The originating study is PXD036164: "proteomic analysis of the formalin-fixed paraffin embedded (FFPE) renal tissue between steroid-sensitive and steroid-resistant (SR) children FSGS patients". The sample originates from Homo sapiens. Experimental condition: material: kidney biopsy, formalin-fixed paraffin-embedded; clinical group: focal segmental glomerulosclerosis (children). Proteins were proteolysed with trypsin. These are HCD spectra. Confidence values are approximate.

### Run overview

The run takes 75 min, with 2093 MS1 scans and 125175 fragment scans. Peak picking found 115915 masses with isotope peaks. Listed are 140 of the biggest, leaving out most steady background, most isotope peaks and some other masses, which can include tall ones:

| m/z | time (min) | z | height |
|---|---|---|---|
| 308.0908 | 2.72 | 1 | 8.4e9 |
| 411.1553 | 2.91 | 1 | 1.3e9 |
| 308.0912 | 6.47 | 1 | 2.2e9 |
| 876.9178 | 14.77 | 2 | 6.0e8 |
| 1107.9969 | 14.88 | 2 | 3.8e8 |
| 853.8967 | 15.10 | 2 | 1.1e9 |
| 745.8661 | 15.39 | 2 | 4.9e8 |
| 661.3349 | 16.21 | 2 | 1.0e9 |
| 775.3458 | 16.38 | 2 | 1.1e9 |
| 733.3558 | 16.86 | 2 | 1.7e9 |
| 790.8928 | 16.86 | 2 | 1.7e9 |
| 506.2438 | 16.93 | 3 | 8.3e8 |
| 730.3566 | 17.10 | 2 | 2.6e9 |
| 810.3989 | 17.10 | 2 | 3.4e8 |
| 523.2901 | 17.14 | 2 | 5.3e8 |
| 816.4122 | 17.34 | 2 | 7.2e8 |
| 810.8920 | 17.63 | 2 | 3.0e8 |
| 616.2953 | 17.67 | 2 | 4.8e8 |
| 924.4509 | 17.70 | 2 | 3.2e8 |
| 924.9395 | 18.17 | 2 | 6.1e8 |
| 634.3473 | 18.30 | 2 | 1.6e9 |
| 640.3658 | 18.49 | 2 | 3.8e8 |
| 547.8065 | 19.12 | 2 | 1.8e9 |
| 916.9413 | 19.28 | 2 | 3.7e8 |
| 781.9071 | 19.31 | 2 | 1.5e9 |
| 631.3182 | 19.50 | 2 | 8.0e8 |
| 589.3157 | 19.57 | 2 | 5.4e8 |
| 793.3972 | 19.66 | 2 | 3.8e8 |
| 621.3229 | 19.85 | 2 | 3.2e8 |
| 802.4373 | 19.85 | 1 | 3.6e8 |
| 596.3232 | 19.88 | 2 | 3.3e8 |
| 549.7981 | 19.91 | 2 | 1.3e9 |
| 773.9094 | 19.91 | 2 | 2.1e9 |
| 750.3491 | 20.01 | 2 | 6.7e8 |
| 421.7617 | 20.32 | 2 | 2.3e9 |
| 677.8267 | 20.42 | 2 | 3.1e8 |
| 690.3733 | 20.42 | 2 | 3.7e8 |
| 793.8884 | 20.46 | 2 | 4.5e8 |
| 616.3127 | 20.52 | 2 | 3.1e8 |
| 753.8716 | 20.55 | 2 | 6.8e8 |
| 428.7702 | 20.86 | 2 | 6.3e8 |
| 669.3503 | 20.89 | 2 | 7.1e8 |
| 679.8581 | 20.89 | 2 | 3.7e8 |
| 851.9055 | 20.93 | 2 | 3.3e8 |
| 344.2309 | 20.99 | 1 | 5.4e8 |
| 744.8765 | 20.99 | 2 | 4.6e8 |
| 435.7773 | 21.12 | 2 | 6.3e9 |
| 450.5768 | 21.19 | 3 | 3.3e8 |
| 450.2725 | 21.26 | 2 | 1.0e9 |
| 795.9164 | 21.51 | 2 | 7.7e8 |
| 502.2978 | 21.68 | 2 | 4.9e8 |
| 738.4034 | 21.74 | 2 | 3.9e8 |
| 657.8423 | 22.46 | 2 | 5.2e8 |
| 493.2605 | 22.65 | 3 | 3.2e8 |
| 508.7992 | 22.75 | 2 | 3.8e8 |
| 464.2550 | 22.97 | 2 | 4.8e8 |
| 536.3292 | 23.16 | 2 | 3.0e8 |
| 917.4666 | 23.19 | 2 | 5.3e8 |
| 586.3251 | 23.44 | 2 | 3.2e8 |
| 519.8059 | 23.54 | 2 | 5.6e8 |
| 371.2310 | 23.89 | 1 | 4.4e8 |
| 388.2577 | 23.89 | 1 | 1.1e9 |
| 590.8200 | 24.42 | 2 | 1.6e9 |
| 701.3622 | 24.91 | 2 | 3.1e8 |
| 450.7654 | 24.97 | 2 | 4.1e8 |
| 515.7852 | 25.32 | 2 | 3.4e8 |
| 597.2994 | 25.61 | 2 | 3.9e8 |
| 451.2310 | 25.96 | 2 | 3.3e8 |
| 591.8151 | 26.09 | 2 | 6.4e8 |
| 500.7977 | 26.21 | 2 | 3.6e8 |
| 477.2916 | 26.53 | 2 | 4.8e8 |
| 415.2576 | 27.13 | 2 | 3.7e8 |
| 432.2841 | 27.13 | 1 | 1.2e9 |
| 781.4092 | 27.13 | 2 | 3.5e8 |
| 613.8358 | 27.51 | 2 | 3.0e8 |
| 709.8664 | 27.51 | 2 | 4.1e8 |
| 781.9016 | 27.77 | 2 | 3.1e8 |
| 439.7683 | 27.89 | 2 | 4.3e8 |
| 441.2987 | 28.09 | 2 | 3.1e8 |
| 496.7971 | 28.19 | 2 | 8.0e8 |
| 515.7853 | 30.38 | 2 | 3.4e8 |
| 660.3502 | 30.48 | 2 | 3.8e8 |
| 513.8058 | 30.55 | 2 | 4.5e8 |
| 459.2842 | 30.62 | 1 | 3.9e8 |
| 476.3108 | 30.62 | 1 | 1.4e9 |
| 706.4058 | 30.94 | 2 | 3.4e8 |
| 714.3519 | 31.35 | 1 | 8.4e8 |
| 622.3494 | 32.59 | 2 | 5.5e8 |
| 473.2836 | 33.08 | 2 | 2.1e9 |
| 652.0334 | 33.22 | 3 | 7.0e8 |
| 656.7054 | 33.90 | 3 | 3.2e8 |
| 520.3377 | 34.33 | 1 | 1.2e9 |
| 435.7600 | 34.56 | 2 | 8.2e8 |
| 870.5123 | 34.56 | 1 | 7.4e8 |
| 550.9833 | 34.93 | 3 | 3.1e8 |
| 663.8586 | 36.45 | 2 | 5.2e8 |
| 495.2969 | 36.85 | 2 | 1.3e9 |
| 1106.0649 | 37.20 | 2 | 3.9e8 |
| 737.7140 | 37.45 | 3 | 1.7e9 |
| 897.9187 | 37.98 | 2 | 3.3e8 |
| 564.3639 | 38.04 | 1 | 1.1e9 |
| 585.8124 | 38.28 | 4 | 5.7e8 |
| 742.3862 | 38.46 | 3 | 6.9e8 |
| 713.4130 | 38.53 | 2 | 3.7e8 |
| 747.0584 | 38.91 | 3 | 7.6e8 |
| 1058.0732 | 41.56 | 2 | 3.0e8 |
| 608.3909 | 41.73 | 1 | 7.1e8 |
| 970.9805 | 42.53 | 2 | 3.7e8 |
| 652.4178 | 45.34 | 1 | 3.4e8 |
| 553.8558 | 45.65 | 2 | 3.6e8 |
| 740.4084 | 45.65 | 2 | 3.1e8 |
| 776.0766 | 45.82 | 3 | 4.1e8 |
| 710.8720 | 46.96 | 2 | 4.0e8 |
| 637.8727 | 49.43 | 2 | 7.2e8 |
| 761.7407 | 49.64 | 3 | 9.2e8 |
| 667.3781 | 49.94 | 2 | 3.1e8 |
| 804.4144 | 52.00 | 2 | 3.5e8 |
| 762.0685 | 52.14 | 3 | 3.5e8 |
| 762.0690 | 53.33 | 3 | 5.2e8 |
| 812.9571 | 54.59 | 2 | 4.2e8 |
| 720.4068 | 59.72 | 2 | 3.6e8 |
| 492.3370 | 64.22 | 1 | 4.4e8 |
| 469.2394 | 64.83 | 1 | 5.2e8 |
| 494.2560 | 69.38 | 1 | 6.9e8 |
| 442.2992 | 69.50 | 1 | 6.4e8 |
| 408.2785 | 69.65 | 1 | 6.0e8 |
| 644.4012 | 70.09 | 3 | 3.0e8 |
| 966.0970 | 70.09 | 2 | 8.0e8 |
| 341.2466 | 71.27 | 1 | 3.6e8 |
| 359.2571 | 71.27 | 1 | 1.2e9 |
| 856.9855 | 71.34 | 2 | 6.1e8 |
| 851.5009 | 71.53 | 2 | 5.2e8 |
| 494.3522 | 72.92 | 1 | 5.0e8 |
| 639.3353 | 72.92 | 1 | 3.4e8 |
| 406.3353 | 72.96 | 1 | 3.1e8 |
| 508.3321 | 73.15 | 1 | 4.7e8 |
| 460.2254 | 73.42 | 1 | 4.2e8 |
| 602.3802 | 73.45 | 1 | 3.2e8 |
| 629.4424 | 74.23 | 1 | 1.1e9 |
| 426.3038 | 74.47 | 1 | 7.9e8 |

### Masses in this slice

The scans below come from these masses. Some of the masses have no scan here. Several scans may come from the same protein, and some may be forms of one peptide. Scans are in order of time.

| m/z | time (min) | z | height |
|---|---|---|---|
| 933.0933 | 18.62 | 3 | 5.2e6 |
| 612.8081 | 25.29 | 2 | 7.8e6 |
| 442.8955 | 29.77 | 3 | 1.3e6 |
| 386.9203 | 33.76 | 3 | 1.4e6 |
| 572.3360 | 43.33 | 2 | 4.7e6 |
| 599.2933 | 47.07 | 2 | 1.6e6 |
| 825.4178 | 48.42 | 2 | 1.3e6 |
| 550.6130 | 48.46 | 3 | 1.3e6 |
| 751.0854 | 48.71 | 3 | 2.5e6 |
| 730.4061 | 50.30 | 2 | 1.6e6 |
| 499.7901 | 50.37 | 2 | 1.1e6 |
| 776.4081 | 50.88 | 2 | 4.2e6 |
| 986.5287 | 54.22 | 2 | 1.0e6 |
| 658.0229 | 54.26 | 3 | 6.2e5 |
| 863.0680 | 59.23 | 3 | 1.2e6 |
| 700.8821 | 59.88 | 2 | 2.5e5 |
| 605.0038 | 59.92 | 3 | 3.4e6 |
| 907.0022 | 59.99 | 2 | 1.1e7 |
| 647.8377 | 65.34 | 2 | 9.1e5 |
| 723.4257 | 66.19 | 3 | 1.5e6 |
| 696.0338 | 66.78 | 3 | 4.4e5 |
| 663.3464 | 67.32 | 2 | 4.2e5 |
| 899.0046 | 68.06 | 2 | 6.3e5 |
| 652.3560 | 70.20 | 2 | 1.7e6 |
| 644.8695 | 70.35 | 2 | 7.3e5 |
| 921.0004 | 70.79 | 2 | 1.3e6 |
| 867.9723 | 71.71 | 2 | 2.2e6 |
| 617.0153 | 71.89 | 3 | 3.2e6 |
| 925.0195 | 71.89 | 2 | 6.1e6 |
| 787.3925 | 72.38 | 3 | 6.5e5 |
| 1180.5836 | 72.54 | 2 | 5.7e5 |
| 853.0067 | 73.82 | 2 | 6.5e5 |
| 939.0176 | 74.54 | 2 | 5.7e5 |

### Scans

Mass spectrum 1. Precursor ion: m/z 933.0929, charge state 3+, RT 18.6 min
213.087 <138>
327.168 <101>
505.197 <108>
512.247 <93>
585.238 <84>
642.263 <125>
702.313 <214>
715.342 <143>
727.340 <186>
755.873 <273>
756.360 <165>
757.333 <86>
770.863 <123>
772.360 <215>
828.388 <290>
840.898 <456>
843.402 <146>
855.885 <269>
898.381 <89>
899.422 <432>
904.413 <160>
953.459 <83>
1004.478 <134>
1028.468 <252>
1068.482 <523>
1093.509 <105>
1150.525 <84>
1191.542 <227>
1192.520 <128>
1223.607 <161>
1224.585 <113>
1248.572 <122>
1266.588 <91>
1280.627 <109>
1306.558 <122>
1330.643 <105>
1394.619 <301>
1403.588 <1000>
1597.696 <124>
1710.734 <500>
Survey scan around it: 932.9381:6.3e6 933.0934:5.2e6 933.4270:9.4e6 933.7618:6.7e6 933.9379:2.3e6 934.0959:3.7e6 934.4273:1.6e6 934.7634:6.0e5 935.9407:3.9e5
Peak assignments:
- y4, 512.25
- y6 +SQ, 727.34
- y7 +T, 828.39
- y8 +A, 899.42
- y9 +E, 1028.47
- y10 +Y, 1191.54
- y11 +D, 1306.56
- y12 +P, 1403.59
- y12++, 702.31
- b9, 953.46
- b10 +D, 1068.48
- b12 +PT, 1266.59
- b13 +Q, 1394.62
- y13-H2O++, 757.33
- b10-CH4SO, 1004.48
- b12-H2O, 1248.57
- b13-CH4SO, 1330.64
- int(DP), 213.09
- int(PTQ), 327.17
- int(PDYE), 505.20
Sequences that fit:
  AVAQLHGM[Oxidation]EDPTQPDYEATSQSYSR, 90%

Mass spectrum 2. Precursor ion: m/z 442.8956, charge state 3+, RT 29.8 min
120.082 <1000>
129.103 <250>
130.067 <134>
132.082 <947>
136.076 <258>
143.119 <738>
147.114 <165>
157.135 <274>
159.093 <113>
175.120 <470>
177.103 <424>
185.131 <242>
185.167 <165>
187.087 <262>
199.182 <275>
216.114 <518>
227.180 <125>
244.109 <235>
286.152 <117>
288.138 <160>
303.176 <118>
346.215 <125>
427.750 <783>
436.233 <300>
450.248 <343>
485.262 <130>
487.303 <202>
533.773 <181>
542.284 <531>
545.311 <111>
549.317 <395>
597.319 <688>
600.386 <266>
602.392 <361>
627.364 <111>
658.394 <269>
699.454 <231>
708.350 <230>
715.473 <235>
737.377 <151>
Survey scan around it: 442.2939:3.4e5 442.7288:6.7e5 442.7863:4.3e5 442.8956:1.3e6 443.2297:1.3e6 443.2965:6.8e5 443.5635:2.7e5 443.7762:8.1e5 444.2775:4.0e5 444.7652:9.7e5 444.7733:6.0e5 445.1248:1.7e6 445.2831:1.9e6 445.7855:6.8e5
Peak assignments:
- y1 +R, 175.12
- y4 +GFG, 436.23
- y5 +L, 549.32
- y6++ +K[Methyl], 346.22
- y7++ +Y, 427.75
- y8++ +D, 485.26
- y9++ +N, 542.28
- b2 +GW, 244.11
- y9-NH3++, 533.77
- a2, 216.11
- imm. F, 120.08
- imm. Y, 136.08
- imm. W, 159.09
Sequences that fit:
  GWNDYK[Methyl]LGFGR, 90%

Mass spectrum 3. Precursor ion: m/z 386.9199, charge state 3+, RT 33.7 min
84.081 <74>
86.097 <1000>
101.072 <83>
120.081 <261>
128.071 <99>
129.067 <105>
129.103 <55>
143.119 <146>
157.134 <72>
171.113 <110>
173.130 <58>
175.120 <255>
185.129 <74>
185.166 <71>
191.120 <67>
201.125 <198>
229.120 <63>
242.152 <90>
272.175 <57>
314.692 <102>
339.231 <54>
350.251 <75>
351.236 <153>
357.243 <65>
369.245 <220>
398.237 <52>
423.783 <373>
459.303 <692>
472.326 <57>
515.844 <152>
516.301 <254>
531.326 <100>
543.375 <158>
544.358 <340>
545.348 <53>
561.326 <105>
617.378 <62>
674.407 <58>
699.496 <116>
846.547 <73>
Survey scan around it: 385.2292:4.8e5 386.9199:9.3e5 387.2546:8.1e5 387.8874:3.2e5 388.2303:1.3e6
Peak assignments:
- y1 +R, 175.12
- y6, 699.50
- y6++, 350.25
- y7 +F, 846.55
- y7++, 423.78
- y8++ +A, 459.30
- y9++ +L, 515.84
- y10++ +G, 544.36
- b2 +AG, 129.07
- b3 +L, 242.15
- a2, 101.07
- int(GL-CO), 143.12
- int(LA-CO), 157.13
- int(GL), 171.11
- int(LA), 185.13
- imm. L/I, 86.10
- imm. F, 120.08
Sequences that fit:
  AGLAFGVK[Dimethyl]LVR, 85%

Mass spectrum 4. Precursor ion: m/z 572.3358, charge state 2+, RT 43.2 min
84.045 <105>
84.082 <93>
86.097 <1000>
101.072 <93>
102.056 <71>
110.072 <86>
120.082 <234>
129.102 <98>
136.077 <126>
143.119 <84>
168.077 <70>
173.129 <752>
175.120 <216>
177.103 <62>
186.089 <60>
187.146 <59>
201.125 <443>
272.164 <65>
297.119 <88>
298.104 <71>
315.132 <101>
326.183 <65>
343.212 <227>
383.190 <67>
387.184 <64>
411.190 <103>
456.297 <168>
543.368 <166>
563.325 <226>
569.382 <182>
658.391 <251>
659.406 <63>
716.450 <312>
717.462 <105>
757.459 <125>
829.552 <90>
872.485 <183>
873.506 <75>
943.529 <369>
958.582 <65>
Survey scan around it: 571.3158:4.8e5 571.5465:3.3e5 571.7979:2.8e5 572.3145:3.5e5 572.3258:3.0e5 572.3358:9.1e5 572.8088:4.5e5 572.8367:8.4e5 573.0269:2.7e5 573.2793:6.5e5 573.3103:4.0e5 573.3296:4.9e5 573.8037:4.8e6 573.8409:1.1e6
Peak assignments:
- y1 +R, 175.12
- y3 +PA, 343.21
- y4 +L, 456.30
- y5 +L, 569.38
- y6 +F, 716.45
- y8 +EI, 958.58
- b2 +QG, 186.09
- b3 +E, 315.13
- y3-NH3, 326.18
- b2-H2O, 168.08
- b3-H2O, 297.12
- b3-NH3, 298.10
- b4-NH3, 411.19
- a1, 101.07
- parent-H2O++, 563.33
- imm. E-H2O, 84.05
- imm. L/I, 86.10
- imm. E, 102.06
- imm. F, 120.08
Sequences that fit:
  QGEIFLLPAR, 99%

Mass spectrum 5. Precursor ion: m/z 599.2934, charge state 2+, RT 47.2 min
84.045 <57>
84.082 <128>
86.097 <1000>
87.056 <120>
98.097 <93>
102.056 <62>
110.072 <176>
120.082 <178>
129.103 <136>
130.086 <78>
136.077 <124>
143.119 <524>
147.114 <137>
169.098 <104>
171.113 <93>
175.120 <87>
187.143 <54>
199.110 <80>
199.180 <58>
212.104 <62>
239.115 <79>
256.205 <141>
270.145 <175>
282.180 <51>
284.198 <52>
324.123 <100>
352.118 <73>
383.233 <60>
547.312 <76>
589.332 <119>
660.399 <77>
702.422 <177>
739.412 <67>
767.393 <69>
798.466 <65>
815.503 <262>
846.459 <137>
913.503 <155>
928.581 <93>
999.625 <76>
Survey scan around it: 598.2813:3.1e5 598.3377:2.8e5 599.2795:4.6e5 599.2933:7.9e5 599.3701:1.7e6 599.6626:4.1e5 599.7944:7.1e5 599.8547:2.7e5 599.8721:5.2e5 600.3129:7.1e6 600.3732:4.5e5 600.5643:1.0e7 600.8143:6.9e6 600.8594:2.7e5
Peak assignments:
- y1 +K, 147.11
- y5, 547.31
- y6 +I, 660.40
- y8 +GE, 846.46
- b3 +C[Trioxidation]TV, 352.12
- y1-H2O, 129.10
- y1-NH3, 130.09
- a3, 324.12
- imm. E-H2O, 84.05
- imm. K-NH3, 84.08
- imm. L/I, 86.10
- imm. E, 102.06
Sequences that fit:
  C[Trioxidation]TVGEITDALK, 35%

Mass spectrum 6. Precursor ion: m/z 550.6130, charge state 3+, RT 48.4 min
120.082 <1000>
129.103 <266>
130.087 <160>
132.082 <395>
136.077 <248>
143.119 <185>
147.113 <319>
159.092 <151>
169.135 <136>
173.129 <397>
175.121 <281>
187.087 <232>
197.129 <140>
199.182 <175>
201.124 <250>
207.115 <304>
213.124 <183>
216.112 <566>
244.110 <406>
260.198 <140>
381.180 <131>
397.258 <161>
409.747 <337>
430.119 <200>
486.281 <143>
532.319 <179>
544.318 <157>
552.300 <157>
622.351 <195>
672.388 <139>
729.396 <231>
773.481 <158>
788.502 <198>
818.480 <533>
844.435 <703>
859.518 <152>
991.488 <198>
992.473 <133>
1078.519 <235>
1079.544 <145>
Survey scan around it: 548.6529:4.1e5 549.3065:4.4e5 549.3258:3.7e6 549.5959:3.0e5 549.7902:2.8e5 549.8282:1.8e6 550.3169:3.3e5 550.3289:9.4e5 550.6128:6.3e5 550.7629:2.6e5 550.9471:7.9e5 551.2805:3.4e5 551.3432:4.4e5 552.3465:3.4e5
Peak assignments:
- y1 +K, 147.11
- y2 +L, 260.20
- y3 +H, 397.26
- y4 +F, 544.32
- y6 +GA, 672.39
- y7 +G, 729.40
- y8 +D, 844.44
- y9 +F, 991.49
- y10 +S, 1078.52
- b2 +GW, 244.11
- y1-H2O, 129.10
- y1-NH3, 130.09
- a2, 216.11
- int(SL-CO), 173.13
- int(SL), 201.12
- imm. F, 120.08
- imm. W, 159.09
Sequences that fit:
  GWQSLSFDGGAFHLK, 99%

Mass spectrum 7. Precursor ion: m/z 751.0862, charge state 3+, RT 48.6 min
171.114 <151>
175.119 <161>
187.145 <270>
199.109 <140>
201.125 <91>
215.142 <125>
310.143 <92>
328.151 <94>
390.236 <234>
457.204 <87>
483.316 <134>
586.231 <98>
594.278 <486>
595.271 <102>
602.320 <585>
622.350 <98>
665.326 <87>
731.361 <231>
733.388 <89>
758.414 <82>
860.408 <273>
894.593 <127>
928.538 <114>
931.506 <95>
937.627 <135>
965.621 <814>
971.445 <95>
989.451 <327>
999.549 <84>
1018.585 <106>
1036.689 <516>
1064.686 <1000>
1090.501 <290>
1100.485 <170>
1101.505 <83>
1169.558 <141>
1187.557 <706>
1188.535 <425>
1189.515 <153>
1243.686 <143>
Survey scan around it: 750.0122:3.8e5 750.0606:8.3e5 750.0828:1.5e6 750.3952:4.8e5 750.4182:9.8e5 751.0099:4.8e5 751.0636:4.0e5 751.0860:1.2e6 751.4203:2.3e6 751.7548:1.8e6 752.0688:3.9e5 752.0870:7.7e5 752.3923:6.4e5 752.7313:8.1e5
Peak assignments: no assignments
Sequences that fit: unknown

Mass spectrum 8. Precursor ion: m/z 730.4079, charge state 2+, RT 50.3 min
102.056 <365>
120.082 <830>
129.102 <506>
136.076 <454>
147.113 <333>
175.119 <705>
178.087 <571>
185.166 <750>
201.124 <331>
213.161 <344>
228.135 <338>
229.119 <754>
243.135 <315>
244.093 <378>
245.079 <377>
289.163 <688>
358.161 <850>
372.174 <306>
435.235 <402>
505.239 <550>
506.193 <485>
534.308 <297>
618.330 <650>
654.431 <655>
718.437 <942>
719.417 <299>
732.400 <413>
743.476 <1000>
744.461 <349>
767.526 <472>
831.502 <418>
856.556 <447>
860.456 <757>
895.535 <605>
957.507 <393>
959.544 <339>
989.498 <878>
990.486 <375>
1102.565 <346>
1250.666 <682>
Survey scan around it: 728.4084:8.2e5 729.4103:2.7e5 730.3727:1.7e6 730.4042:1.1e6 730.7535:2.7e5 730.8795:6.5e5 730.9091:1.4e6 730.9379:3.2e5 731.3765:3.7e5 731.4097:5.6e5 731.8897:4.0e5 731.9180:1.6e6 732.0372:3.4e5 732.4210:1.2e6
Peak assignments:
- y1 +R, 175.12
- y3 +LM[Oxidation], 435.24
- y4 +V, 534.31
- y6 +AL, 718.44
- y7 +I, 831.50
- y6-CH4SO, 654.43
- imm. E, 102.06
Sequences that fit:
  GSLNEQIALVLM[Oxidation]R, 90%

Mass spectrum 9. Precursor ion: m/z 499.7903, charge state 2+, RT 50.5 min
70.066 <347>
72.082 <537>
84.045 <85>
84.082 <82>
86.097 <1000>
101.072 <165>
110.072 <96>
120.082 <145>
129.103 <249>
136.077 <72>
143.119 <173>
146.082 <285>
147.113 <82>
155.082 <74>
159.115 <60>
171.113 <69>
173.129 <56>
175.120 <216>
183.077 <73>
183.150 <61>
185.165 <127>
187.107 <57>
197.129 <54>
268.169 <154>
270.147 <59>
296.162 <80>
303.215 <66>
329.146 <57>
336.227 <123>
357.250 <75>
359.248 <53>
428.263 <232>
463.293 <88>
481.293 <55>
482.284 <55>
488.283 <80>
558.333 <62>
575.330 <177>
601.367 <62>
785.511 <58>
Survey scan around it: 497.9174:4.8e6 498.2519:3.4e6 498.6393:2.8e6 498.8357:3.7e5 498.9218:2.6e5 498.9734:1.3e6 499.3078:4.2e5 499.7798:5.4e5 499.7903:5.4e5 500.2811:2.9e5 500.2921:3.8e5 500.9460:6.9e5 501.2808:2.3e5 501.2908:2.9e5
Peak assignments:
- y1 +R, 175.12
- y4 +EAL, 488.28
- y5 +L, 601.37
- b2 +[Formyl]-LQ, 270.15
- imm. E-H2O, 84.05
- imm. L/I, 86.10
- imm. Q, 101.07
Sequences that fit:
  [Formyl]-LQQLEALR, 70%

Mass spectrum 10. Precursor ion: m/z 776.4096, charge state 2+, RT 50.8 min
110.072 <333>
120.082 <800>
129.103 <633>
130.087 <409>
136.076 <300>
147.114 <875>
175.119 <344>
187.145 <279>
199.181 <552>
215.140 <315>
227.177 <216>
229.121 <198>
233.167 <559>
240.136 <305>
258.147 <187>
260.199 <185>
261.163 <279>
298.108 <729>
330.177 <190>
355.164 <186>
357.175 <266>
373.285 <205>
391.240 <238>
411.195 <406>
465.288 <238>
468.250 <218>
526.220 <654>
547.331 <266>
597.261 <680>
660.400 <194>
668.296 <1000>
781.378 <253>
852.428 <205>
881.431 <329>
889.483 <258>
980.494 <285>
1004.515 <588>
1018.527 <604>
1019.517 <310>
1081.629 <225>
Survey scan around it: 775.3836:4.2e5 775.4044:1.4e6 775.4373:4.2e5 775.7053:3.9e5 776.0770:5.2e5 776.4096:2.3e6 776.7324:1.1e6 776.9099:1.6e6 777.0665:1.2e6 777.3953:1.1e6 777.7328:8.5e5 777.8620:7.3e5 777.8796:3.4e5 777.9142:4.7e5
Peak assignments:
- y1 +K, 147.11
- y2 +C[Trioxidation], 298.11
- y3 +L, 411.20
- y4 +D, 526.22
- y5 +A, 597.26
- y6 +A, 668.30
- y7 +I, 781.38
- y8 +A, 852.43
- b2 +EK, 258.15
- y1-H2O, 129.10
- y1-NH3, 130.09
- b2-H2O, 240.14
- b3-H2O, 355.16
- b4-H2O, 468.25
Sequences that fit:
  EKDILTAIAADLC[Trioxidation]K, 90%

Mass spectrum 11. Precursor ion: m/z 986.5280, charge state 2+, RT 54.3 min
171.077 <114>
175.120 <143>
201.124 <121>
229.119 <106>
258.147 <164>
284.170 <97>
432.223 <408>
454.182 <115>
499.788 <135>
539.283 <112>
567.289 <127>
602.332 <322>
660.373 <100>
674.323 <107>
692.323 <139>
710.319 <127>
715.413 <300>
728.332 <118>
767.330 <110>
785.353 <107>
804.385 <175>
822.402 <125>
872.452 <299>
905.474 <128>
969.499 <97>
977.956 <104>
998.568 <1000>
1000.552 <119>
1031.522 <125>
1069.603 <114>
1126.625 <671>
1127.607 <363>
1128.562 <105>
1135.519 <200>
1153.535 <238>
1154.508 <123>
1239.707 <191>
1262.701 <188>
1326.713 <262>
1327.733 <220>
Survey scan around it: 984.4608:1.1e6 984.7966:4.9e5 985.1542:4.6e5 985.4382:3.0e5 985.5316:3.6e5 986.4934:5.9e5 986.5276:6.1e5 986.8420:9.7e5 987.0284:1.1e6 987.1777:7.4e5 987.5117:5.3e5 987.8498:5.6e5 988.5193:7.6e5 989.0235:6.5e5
Peak assignments:
- y6, 804.39
- y8 +VQ, 1031.52
- y11 +PVV, 1326.71
- b2 +SL, 201.12
- b3 +G, 258.15
Sequences that fit:
  SLGLQM[Oxidation]PVVVQSM[Oxidation]YIFK, 90%

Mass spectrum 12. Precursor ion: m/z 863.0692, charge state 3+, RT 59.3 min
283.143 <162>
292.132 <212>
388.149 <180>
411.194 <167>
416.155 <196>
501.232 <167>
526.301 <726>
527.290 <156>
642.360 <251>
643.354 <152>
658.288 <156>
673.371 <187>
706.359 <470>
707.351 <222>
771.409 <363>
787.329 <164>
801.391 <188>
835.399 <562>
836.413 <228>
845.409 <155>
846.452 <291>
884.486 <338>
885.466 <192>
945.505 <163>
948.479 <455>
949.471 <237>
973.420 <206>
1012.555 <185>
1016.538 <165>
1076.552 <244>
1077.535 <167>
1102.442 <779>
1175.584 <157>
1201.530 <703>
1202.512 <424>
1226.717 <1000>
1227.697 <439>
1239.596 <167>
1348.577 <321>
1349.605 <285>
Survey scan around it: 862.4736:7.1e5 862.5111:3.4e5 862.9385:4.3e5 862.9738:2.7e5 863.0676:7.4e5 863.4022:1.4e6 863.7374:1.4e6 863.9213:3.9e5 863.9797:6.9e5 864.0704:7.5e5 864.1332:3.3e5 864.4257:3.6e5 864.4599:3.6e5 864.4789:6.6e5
Peak assignments:
- y6, 706.36
- y7 +E, 835.40
- y8 +L, 948.48
- y9 +Q, 1076.55
- y10 +Y, 1239.60
- b3 +DYH, 416.16
- b5 +IE, 658.29
- b6 +E, 787.33
- b9 +GEE, 1102.44
- b11 +VF, 1348.58
- y6-CH4SO, 642.36
- y8-CH4SO, 884.49
Sequences that fit:
  DYHIEEGEEVFYQLEGDM[Oxidation]VLR, 90%

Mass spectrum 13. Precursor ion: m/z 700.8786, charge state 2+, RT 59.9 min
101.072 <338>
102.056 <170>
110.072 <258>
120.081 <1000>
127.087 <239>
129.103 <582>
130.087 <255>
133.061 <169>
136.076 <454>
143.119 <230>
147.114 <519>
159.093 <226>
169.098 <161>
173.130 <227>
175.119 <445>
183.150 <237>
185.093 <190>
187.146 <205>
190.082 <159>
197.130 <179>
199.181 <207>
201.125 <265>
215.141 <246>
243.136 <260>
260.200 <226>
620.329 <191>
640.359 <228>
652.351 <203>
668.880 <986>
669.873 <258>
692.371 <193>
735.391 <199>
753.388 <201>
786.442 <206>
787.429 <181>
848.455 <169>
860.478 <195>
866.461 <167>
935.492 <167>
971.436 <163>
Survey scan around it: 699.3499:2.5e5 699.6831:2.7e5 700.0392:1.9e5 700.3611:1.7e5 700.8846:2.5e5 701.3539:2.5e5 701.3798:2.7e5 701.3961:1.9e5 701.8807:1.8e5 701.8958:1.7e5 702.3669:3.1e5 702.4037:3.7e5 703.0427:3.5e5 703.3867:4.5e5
Peak assignments:
- y1 +K, 147.11
- y2 +L, 260.20
- y8, 935.49
- y12++, 652.35
- b8, 753.39
- b9 +L, 866.46
- y1-H2O, 129.10
- y1-NH3, 130.09
- b9-H2O, 848.46
- parent-CH4SO++, 668.88
- parent-NH3++, 692.37
- imm. Q, 101.07
- imm. E, 102.06
Sequences that fit:
  PPSLAEASLM[Oxidation]QLK, 90%

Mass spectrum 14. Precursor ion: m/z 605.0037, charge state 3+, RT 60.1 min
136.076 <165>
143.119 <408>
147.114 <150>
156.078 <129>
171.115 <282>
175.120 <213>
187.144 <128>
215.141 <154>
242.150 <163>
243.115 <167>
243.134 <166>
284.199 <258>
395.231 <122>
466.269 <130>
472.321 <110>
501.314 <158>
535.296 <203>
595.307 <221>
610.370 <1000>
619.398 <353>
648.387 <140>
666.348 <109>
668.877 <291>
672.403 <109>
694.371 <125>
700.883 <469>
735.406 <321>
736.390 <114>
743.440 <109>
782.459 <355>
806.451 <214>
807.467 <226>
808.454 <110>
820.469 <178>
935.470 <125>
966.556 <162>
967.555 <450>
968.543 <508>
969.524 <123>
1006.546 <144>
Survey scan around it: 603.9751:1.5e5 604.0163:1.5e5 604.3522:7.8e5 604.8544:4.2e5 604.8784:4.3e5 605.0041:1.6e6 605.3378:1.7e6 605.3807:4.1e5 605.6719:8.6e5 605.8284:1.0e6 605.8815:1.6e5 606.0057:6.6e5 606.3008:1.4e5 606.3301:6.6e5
Peak assignments:
- y1 +K, 147.11
- y4 +M[Oxidation]QL, 535.30
- y5 +L, 648.39
- y6 +S, 735.41
- y7 +A, 806.45
- y13++, 700.88
- b2 +GL, 171.12
- b3 +L, 284.20
- b8, 807.47
- b4-H2O, 395.23
- a2, 143.12
- int(PPSLA), 466.27
Sequences that fit:
  GLLEPPSLAEASLM[Oxidation]QLK, 99%

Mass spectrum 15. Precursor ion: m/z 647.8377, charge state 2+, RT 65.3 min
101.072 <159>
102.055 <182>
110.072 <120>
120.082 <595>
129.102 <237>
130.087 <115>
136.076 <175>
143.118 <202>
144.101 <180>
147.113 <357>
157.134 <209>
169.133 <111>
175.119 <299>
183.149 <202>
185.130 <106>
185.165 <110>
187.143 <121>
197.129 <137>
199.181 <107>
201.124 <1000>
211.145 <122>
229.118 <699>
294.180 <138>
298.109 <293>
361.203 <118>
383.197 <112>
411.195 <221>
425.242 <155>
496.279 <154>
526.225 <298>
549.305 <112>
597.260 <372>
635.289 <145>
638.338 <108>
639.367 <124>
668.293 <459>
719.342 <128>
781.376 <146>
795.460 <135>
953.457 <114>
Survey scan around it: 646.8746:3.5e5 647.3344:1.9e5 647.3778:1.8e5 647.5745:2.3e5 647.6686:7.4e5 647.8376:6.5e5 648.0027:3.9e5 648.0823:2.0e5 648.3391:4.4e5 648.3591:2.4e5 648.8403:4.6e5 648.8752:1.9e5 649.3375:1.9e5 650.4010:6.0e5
Compared with scan 10, the neutral mass is about 257.14 Da lighter. Recurring here: scan 10's y1, y2, y3, y4, y5, y6 and y7.
Peak assignments:
- y1 +K, 147.11
- y2 +C[Trioxidation], 298.11
- y3 +L, 411.20
- y4 +D, 526.23
- y5 +A, 597.26
- y6 +A, 668.29
- y7 +I, 781.38
- y9 +TA, 953.46
- b2 +DI, 229.12
- y1-H2O, 129.10
- y1-NH3, 130.09
- b4-H2O, 425.24
- b5-H2O, 496.28
- a2, 201.12
- int(AI-CO), 157.13
- int(AI), 185.13
Sequences that fit:
  DILTAIAADLC[Trioxidation]K, 90%

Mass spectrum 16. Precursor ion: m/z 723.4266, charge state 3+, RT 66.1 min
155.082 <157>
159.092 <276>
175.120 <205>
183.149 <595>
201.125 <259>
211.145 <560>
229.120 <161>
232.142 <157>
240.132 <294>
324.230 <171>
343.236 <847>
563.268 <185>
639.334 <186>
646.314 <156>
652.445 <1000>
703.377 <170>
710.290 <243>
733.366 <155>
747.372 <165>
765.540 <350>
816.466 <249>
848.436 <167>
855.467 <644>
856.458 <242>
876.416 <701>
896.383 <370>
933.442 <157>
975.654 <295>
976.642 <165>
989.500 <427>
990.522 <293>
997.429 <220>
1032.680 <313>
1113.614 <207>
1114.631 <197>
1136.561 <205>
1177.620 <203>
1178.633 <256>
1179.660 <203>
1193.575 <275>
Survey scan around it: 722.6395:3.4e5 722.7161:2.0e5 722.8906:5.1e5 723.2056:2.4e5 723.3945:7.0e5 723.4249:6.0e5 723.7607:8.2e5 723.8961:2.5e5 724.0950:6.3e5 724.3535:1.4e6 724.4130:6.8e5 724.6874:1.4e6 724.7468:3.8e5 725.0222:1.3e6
Peak assignments:
- y6, 652.45
- y9 +PIL, 975.65
- y10 +G, 1032.68
- b3 +TK[Methyl]V, 343.24
- b6 +M[Oxidation]QE, 747.37
- b7 +E, 876.42
- b8 +I, 989.50
- b9 +F, 1136.56
- b10 +G, 1193.58
- b15-NH3++, 855.47
- int(GP), 155.08
- int(PI-CO), 183.15
- int(PI), 211.15
- int(PIL), 324.23
Sequences that fit:
  TK[Methyl]VM[Oxidation]QEEIFGPILPIVPVK, 25%
  TKVM[Oxidation]QE[Methyl]EIFGPILPIVPVK, 10%
The site of the modification is ambiguous.

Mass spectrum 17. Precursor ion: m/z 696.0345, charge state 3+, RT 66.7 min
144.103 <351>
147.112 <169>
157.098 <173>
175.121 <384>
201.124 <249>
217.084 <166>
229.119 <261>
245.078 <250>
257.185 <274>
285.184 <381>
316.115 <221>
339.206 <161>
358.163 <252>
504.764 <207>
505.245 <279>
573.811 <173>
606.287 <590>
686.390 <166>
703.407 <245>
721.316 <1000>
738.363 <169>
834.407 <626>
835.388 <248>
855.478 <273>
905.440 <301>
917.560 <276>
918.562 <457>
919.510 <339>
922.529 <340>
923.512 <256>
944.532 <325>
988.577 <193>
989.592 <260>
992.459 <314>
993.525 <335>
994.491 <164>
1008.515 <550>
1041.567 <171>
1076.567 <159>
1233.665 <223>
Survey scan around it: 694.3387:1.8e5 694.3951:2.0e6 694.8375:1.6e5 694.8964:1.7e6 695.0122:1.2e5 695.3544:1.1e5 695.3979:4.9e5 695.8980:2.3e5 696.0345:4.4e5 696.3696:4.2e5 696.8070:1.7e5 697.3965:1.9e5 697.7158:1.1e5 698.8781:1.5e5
Peak assignments:
- y1 +R, 175.12
- y4 +SNE, 505.25
- y5 +T, 606.29
- y6 +D, 721.32
- y7 +L, 834.41
- y8 +A, 905.44
- y9 +S, 992.46
- b4, 339.21
- b9, 922.53
- int(DEA), 316.12
- int(LDE), 358.16
Sequences that fit:
  APGIILLDEATSALDTSNER, 90%

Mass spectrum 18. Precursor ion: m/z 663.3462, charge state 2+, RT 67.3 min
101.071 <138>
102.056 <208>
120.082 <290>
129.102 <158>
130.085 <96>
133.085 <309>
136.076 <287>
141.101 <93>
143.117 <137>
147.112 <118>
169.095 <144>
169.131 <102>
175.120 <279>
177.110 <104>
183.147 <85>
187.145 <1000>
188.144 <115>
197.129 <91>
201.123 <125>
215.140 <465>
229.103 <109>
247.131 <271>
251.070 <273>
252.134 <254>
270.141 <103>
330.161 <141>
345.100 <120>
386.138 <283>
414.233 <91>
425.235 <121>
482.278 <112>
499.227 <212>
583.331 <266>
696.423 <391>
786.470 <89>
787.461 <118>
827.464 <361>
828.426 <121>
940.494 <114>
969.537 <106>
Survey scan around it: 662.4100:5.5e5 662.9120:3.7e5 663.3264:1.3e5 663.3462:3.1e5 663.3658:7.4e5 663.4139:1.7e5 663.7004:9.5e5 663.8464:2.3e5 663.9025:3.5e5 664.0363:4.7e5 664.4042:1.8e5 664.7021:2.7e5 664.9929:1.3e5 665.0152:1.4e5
Peak assignments:
- y1 +R, 175.12
- y4 +HVA, 482.28
- y5 +T, 583.33
- y6 +L, 696.42
- y7 +M, 827.46
- y7++, 414.23
- b3 +C[Pyro-carbamidomethyl]LE, 386.14
- b4 +L, 499.23
- a2, 229.10
- imm. E, 102.06
Sequences that fit:
  C[Pyro-carbamidomethyl]LELMLTHVAR, 70%

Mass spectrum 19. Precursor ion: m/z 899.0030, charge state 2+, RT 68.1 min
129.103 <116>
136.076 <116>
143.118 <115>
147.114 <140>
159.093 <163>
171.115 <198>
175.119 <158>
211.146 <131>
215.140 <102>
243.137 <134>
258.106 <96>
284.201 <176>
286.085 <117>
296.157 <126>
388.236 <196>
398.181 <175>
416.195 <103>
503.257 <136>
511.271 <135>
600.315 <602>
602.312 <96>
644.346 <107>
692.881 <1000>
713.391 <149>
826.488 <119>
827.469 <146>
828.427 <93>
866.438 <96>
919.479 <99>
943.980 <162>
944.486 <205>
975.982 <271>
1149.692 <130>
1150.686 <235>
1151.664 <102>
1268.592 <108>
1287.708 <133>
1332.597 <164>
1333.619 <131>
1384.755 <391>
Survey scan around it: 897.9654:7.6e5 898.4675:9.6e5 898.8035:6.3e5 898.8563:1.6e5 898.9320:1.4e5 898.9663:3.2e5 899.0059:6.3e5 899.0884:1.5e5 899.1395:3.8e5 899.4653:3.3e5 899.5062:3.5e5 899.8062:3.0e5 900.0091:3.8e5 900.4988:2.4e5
Compared with scan 14, the neutral mass is about 16.00 Da lighter. The peaks in common include that scan's b2, b3 and y1. Shifted by that mass, divided by the ion's charge: scan 14's y13++ to 692.88.
Peak assignments:
- y1 +K, 147.11
- y8, 919.48
- y12, 1287.71
- y12++, 644.35
- y13 +P, 1384.76
- y13++, 692.88
- b2 +GL, 171.12
- b3 +L, 284.20
- y1-H2O, 129.10
- a2, 143.12
Sequences that fit:
  GLLEPPSLAEASLMQLK, 90%

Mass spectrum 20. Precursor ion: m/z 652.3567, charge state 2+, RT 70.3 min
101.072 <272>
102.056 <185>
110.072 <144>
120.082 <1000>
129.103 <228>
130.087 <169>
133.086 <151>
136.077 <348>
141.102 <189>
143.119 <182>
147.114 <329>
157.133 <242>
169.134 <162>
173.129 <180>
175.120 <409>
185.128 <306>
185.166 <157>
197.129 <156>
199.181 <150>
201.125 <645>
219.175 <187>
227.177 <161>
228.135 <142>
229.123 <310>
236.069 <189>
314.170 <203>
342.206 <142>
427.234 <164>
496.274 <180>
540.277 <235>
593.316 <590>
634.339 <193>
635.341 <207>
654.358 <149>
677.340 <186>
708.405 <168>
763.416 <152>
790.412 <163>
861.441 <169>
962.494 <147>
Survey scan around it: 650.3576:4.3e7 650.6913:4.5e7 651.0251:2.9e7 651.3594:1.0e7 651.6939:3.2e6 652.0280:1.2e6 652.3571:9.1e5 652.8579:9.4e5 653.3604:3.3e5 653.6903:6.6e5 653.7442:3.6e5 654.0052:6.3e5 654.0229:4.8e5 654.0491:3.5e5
Against scan 15, this peptide measures about 9.04 Da heavier. The peaks in common include that scan's y1. Moved by the same mass: that scan's y6 to 677.34, y7 to 790.41, y9 to 962.49.
Peak assignments:
- y1 +K, 147.11
- y6, 677.34
- y7 +I, 790.41
- y8 +A, 861.44
- y9 +T, 962.49
- b3 +DIL, 342.21
- y1-H2O, 129.10
- y1-NH3, 130.09
- b5-H2O, 496.27
- a2, 201.13
Sequences that fit:
  DILTAIAADLC[Carbamidomethyl]K, 90%

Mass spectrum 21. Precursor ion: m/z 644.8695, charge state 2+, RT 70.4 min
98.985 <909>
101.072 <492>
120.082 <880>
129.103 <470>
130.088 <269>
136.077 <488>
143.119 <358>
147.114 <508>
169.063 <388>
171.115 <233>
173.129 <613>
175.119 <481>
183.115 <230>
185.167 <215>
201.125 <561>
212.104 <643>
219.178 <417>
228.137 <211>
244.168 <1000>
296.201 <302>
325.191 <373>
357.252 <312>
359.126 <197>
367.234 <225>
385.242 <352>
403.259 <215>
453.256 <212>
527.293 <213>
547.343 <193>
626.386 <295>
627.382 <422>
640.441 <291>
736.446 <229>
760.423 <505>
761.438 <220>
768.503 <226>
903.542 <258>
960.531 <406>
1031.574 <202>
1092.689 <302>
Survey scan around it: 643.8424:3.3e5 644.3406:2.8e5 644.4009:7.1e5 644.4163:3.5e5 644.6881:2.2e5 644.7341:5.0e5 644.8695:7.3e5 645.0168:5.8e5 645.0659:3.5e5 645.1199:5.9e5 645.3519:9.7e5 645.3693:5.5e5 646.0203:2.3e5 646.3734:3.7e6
Peak assignments:
- y1 +R, 175.12
- y7, 903.54
- y8 +G, 960.53
- b7, 760.42
- b2-NH3, 183.12
- imm. F, 120.08
Sequences that fit:
  K[Methyl]GEGAFRTRPR, 25%
  AVIGDASETALLK isolated at M+1, 15%
  KGE[Methyl]GAFRTRPR, 10%

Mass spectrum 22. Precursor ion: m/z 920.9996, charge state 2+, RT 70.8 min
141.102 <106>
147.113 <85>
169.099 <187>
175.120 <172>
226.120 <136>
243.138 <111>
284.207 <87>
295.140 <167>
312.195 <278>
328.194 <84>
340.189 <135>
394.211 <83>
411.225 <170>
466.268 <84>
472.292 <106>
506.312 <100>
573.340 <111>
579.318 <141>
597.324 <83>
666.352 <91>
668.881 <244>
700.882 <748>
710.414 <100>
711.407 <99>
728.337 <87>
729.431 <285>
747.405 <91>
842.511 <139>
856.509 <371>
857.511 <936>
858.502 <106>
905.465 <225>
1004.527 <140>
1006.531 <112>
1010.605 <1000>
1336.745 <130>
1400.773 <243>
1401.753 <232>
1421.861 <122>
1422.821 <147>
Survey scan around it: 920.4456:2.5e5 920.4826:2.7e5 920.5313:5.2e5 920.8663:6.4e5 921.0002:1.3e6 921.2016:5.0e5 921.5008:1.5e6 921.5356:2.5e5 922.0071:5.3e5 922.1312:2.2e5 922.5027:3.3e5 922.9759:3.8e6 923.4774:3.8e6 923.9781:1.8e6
Peak assignments:
- y1 +K, 147.11
- y9, 1006.53
- y13, 1400.77
- y13++, 700.88
- b3 +[Formyl]-GLL, 312.20
- y13-CH4SO++, 668.88
Sequences that fit:
  [Formyl]-GLLEPPSLAEASLM[Oxidation]QLK, 35%

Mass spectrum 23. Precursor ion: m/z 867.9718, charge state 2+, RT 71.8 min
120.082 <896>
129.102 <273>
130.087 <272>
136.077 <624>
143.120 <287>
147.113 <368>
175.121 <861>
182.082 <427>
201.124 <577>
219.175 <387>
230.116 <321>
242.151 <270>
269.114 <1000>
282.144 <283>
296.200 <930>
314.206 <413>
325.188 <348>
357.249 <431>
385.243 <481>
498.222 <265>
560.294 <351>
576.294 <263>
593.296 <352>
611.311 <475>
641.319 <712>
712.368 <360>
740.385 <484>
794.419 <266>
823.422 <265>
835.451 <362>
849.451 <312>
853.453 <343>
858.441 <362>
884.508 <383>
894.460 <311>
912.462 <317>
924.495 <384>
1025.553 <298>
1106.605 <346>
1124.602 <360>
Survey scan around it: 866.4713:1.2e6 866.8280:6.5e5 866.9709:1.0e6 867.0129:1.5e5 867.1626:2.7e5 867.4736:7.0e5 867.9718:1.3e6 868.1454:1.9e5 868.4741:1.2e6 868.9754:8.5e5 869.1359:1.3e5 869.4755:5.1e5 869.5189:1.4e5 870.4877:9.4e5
Peak assignments:
- y1 +Y, 182.08
- y2 +S, 269.11
- y5 +AGT, 498.22
- y6 +L, 611.31
- b2 +LS, 201.12
- b3 +L, 314.21
- b4 +A, 385.24
- b9, 912.46
- b10 +L, 1025.55
- b11 +V, 1124.60
- y6-H2O, 593.30
- b3-H2O, 296.20
- b9-H2O, 894.46
- b11-H2O, 1106.61
- a4, 357.25
- int(AGT), 230.12
- int(LAG), 242.15
- int(PDDSLL), 641.32
- imm. Y, 136.08
Sequences that fit:
  LSLAPDDSLLVLAGTSY, 99%

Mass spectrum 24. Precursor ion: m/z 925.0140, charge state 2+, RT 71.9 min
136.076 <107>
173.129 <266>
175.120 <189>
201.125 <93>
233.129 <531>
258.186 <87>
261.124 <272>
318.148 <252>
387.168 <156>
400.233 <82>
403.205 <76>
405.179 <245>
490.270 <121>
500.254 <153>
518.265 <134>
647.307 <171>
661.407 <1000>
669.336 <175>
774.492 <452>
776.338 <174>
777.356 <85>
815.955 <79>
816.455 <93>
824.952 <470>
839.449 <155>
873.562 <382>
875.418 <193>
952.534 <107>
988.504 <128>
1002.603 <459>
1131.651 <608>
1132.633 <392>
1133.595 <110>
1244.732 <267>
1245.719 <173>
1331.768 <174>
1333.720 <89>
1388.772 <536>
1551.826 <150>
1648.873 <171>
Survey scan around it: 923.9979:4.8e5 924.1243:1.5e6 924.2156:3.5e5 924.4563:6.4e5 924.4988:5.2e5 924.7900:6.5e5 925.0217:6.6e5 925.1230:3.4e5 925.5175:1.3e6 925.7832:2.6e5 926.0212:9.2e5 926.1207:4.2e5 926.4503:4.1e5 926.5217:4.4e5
Peak assignments:
- y1 +R, 175.12
- y5, 661.41
- y6 +I, 774.49
- y7 +V, 873.56
- y8 +E, 1002.60
- y9 +E, 1131.65
- y10 +L, 1244.73
- y11 +S, 1331.77
- y12 +G, 1388.77
- y14++ +PY, 824.95
- b2 +SI, 201.13
- b5 +PYG, 518.27
- y14-H2O++, 815.96
- b5-H2O, 500.25
- a2, 173.13
- a5, 490.27
- int(PY-CO), 233.13
- int(PY), 261.12
- int(PYG), 318.15
- int(PYGS), 405.18
- int(PYGSLE), 647.31
- imm. Y, 136.08
- y14-H2O++ iso1, 816.46
Sequences that fit:
  SIPYGSLEEVIPYLIR, 99%

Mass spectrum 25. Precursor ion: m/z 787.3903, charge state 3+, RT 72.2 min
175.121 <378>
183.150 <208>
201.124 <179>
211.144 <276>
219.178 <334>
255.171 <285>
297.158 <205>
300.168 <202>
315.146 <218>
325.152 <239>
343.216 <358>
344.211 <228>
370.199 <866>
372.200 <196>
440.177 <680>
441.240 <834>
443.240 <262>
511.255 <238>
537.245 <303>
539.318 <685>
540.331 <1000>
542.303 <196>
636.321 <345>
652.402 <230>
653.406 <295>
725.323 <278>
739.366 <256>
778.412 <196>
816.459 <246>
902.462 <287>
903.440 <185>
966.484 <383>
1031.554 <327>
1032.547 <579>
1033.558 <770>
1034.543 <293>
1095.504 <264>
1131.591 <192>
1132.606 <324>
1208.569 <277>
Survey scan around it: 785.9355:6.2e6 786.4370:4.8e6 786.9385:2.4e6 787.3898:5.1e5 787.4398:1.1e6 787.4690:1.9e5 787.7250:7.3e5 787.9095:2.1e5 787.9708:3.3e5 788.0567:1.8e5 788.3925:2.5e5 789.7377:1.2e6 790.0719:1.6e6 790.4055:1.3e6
Peak assignments:
- y1 +R, 175.12
- y5, 537.25
- y6 +V, 636.32
- y10, 966.48
- y11 +E, 1095.50
- b3 +[Gln->pyro-Glu]-QNV, 325.15
- b4 +D, 440.18
- b6 +VW, 725.32
- y4-CH4SO, 372.20
- y16-H2O++, 902.46
- a3, 297.16
Sequences that fit:
  [Gln->pyro-Glu]-QNVDVWLWQLEGSSVVTM[Oxidation]GGR, 90%

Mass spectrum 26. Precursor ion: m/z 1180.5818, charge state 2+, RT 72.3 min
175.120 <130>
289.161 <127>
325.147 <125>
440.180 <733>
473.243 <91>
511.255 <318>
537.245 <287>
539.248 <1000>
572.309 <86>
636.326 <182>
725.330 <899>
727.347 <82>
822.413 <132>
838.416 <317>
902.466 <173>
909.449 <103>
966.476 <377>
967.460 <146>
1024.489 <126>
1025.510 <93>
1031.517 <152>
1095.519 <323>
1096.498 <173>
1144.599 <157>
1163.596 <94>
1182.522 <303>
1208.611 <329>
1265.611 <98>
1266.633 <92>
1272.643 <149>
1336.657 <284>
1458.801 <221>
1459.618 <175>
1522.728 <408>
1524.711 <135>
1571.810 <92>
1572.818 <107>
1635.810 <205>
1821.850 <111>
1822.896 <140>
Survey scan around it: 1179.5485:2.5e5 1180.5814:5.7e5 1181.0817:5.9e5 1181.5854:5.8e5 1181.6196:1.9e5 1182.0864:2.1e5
The same neutral mass as scan 25, at another charge and at about the same time. Shared peaks include that scan's b3, b4, b6, y1, y5, y6, y10 and y11.
Peak assignments:
- y1 +R, 175.12
- y3 +GG, 289.16
- y5 +TM[Oxidation], 537.25
- y6 +V, 636.33
- y8 +SV, 822.41
- y9 +S, 909.45
- y10 +G, 966.48
- y11 +E, 1095.52
- y12 +L, 1208.61
- y13 +Q, 1336.66
- y14 +W, 1522.73
- y15 +L, 1635.81
- b3 +[Gln->pyro-Glu]-QNV, 325.15
- b4 +D, 440.18
- b5 +V, 539.25
- b6 +W, 725.33
- b7 +L, 838.42
- b8 +W, 1024.49
- b10 +QL, 1265.61
- y10-CH4SO, 902.47
- y11-CH4SO, 1031.52
- y12-CH4SO, 1144.60
- a5, 511.26
Sequences that fit:
  [Gln->pyro-Glu]-QNVDVWLWQLEGSSVVTM[Oxidation]GGR, 99%

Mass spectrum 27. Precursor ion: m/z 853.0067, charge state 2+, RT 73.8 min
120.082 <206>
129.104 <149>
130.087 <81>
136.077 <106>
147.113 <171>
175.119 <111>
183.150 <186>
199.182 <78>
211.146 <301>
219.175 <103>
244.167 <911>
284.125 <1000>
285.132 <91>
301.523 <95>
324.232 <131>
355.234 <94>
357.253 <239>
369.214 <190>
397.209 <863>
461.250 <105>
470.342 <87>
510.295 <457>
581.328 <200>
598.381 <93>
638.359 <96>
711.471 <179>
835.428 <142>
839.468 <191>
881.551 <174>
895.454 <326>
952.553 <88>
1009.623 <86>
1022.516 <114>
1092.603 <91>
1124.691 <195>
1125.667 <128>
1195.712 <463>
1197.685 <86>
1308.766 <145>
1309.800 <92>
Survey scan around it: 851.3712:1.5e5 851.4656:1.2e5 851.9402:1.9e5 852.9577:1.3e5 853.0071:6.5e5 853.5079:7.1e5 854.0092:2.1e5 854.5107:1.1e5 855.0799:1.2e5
Peak assignments:
- y1 +K, 147.11
- y2 +P, 244.17
- y3 +L, 357.25
- y4 +L, 470.34
- y5 +Q, 598.38
- y6 +L, 711.47
- y9 +QAV, 1009.62
- y11 +AD, 1195.71
- y12 +I, 1308.77
- b3 +[Formyl]-SAP, 284.13
- b4 +L, 397.21
- b5 +I, 510.30
- b6 +A, 581.33
- b9 +DQA, 895.45
- y1-H2O, 129.10
- y1-NH3, 130.09
- a4, 369.21
- int(PL-CO), 183.15
- int(PL), 211.15
- int(PLI), 324.23
- int(LQL), 355.23
Sequences that fit:
  [Formyl]-SAPLIADQAVLQLLPK, 90%

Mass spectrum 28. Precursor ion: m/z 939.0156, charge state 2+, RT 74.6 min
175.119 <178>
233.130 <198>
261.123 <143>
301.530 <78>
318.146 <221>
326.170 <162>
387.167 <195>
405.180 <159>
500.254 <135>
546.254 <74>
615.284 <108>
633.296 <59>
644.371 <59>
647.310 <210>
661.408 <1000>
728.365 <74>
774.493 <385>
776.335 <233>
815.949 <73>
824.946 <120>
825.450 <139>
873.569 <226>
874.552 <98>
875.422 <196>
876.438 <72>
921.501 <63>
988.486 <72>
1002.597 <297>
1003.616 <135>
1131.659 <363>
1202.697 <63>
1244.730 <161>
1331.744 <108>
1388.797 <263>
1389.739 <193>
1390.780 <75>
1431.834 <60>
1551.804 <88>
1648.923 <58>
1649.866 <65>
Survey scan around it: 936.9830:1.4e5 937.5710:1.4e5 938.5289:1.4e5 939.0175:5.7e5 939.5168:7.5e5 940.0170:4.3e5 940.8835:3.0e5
Against scan 24, the neutral mass is about 28.00 Da heavier. Shared peaks include scan 24's y6, y7, y8, y9, y10, y11, y12 and y14++. Moved by the same mass: that scan's b5 to 546.25.
Peak assignments:
- y1 +R, 175.12
- y5, 661.41
- y6 +I, 774.49
- y7 +V, 873.57
- y8 +E, 1002.60
- y9 +E, 1131.66
- y10 +L, 1244.73
- y11 +S, 1331.74
- y12 +G, 1388.80
- y14 +PY, 1648.92
- y14++, 824.95
- b3 +[Formyl]-SIP, 326.17
- b5 +YG, 546.25
- b6 +S, 633.30
- b8 +LE, 875.42
- y5-NH3, 644.37
- y14-H2O++, 815.95
- b6-H2O, 615.28
- b7-H2O, 728.37
- int(PY-CO), 233.13
- int(PY), 261.12
- int(PYG), 318.15
- int(PYGS), 405.18
- int(PYGSLE), 647.31
- y14++ iso1, 825.45
Sequences that fit:
  [Formyl]-SIPYGSLEEVIPYLIR, 90%

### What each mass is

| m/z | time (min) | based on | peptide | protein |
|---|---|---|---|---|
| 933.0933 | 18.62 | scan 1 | AVAQLHGM[Oxidation]EDPTQPDYEATSQSYSR | PRODH2 |
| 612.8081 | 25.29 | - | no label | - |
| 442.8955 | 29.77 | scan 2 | GWNDYK[Methyl]LGFGR | MFAP4 |
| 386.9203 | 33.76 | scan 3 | AGLAFGVK[Dimethyl]LVR | PRODH2 |
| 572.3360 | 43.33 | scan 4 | QGEIFLLPAR | HAAO |
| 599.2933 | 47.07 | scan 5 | C[Trioxidation]TVGEITDALK (only a guess) | MMUT, if the peptide is right |
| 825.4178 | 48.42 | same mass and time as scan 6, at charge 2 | GWQSLSFDGGAFHLK | PRODH2 |
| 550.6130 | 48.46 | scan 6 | GWQSLSFDGGAFHLK | PRODH2 |
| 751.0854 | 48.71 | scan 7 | no label | - |
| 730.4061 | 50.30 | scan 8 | GSLNEQIALVLM[Oxidation]R | ACBD5 |
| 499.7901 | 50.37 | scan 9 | [Formyl]-LQQLEALR (uncertain) | ALDH3A2, if the peptide is right |
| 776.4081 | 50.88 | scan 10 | EKDILTAIAADLC[Trioxidation]K | ALDH3A2 |
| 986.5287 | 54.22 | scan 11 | SLGLQM[Oxidation]PVVVQSM[Oxidation]YIFK | PHYHD1 |
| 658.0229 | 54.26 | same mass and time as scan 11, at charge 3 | SLGLQM[Oxidation]PVVVQSM[Oxidation]YIFK | PHYHD1 |
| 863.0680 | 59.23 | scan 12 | DYHIEEGEEVFYQLEGDM[Oxidation]VLR | HAAO |
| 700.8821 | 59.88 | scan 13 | PPSLAEASLM[Oxidation]QLK | PRODH2 |
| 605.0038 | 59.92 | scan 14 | GLLEPPSLAEASLM[Oxidation]QLK | PRODH2 |
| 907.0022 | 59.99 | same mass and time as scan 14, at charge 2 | GLLEPPSLAEASLM[Oxidation]QLK | PRODH2 |
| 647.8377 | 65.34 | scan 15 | DILTAIAADLC[Trioxidation]K | ALDH3A2 |
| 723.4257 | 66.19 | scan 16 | TK[Methyl]VM[Oxidation]QEEIFGPILPIVPVK (only a guess) | ALDH3A2, if the peptide is right |
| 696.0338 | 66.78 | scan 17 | APGIILLDEATSALDTSNER | ABCB6 |
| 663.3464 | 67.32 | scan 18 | C[Pyro-carbamidomethyl]LELMLTHVAR (uncertain) | PRODH2, if the peptide is right |
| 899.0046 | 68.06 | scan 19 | GLLEPPSLAEASLMQLK | PRODH2 |
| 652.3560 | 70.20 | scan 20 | DILTAIAADLC[Carbamidomethyl]K | ALDH3A2 |
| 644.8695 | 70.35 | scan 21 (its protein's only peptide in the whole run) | K[Methyl]GEGAFRTRPR (only a guess) | KMT5C, if the peptide is right (rests on one peptide) |
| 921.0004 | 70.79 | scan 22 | [Formyl]-GLLEPPSLAEASLM[Oxidation]QLK (only a guess) | PRODH2, if the peptide is right |
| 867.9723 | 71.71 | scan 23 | LSLAPDDSLLVLAGTSY | HAAO |
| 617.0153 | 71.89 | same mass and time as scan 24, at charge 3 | SIPYGSLEEVIPYLIR | PRODH2 |
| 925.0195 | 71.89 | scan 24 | SIPYGSLEEVIPYLIR | PRODH2 |
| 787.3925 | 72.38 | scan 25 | [Gln->pyro-Glu]-QNVDVWLWQLEGSSVVTM[Oxidation]GGR | HAAO |
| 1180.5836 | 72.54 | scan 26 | [Gln->pyro-Glu]-QNVDVWLWQLEGSSVVTM[Oxidation]GGR | HAAO |
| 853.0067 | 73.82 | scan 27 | [Formyl]-SAPLIADQAVLQLLPK | NCEH1 |
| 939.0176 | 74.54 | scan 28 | [Formyl]-SIPYGSLEEVIPYLIR | PRODH2 |

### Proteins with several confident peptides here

- Scans 1, 3, 6, 13, 14, 19, 24 and 28: 6 peptides of Hydroxyproline dehydrogenase (PRODH2, Q9UF12). These scans cover residues 18-32, 144-160, 294-304, 313-337 and 409-424 of its 460 residues. Scans 18 and 22 may belong here too.
- Scans 4, 12, 23, 25 and 26: 4 peptides of 3-hydroxyanthranilate 3,4-dioxygenase (HAAO, P46952). These scans cover residues 45-65, 79-88, 224-244 and 246-262 of its 286 residues.
- Scans 10, 15 and 20: 2 peptides of Aldehyde dehydrogenase family 3 member A2 (ALDH3A2, P51648). These scans cover residues 38-51 of its 485 residues. Scans 9 and 16 may belong here too.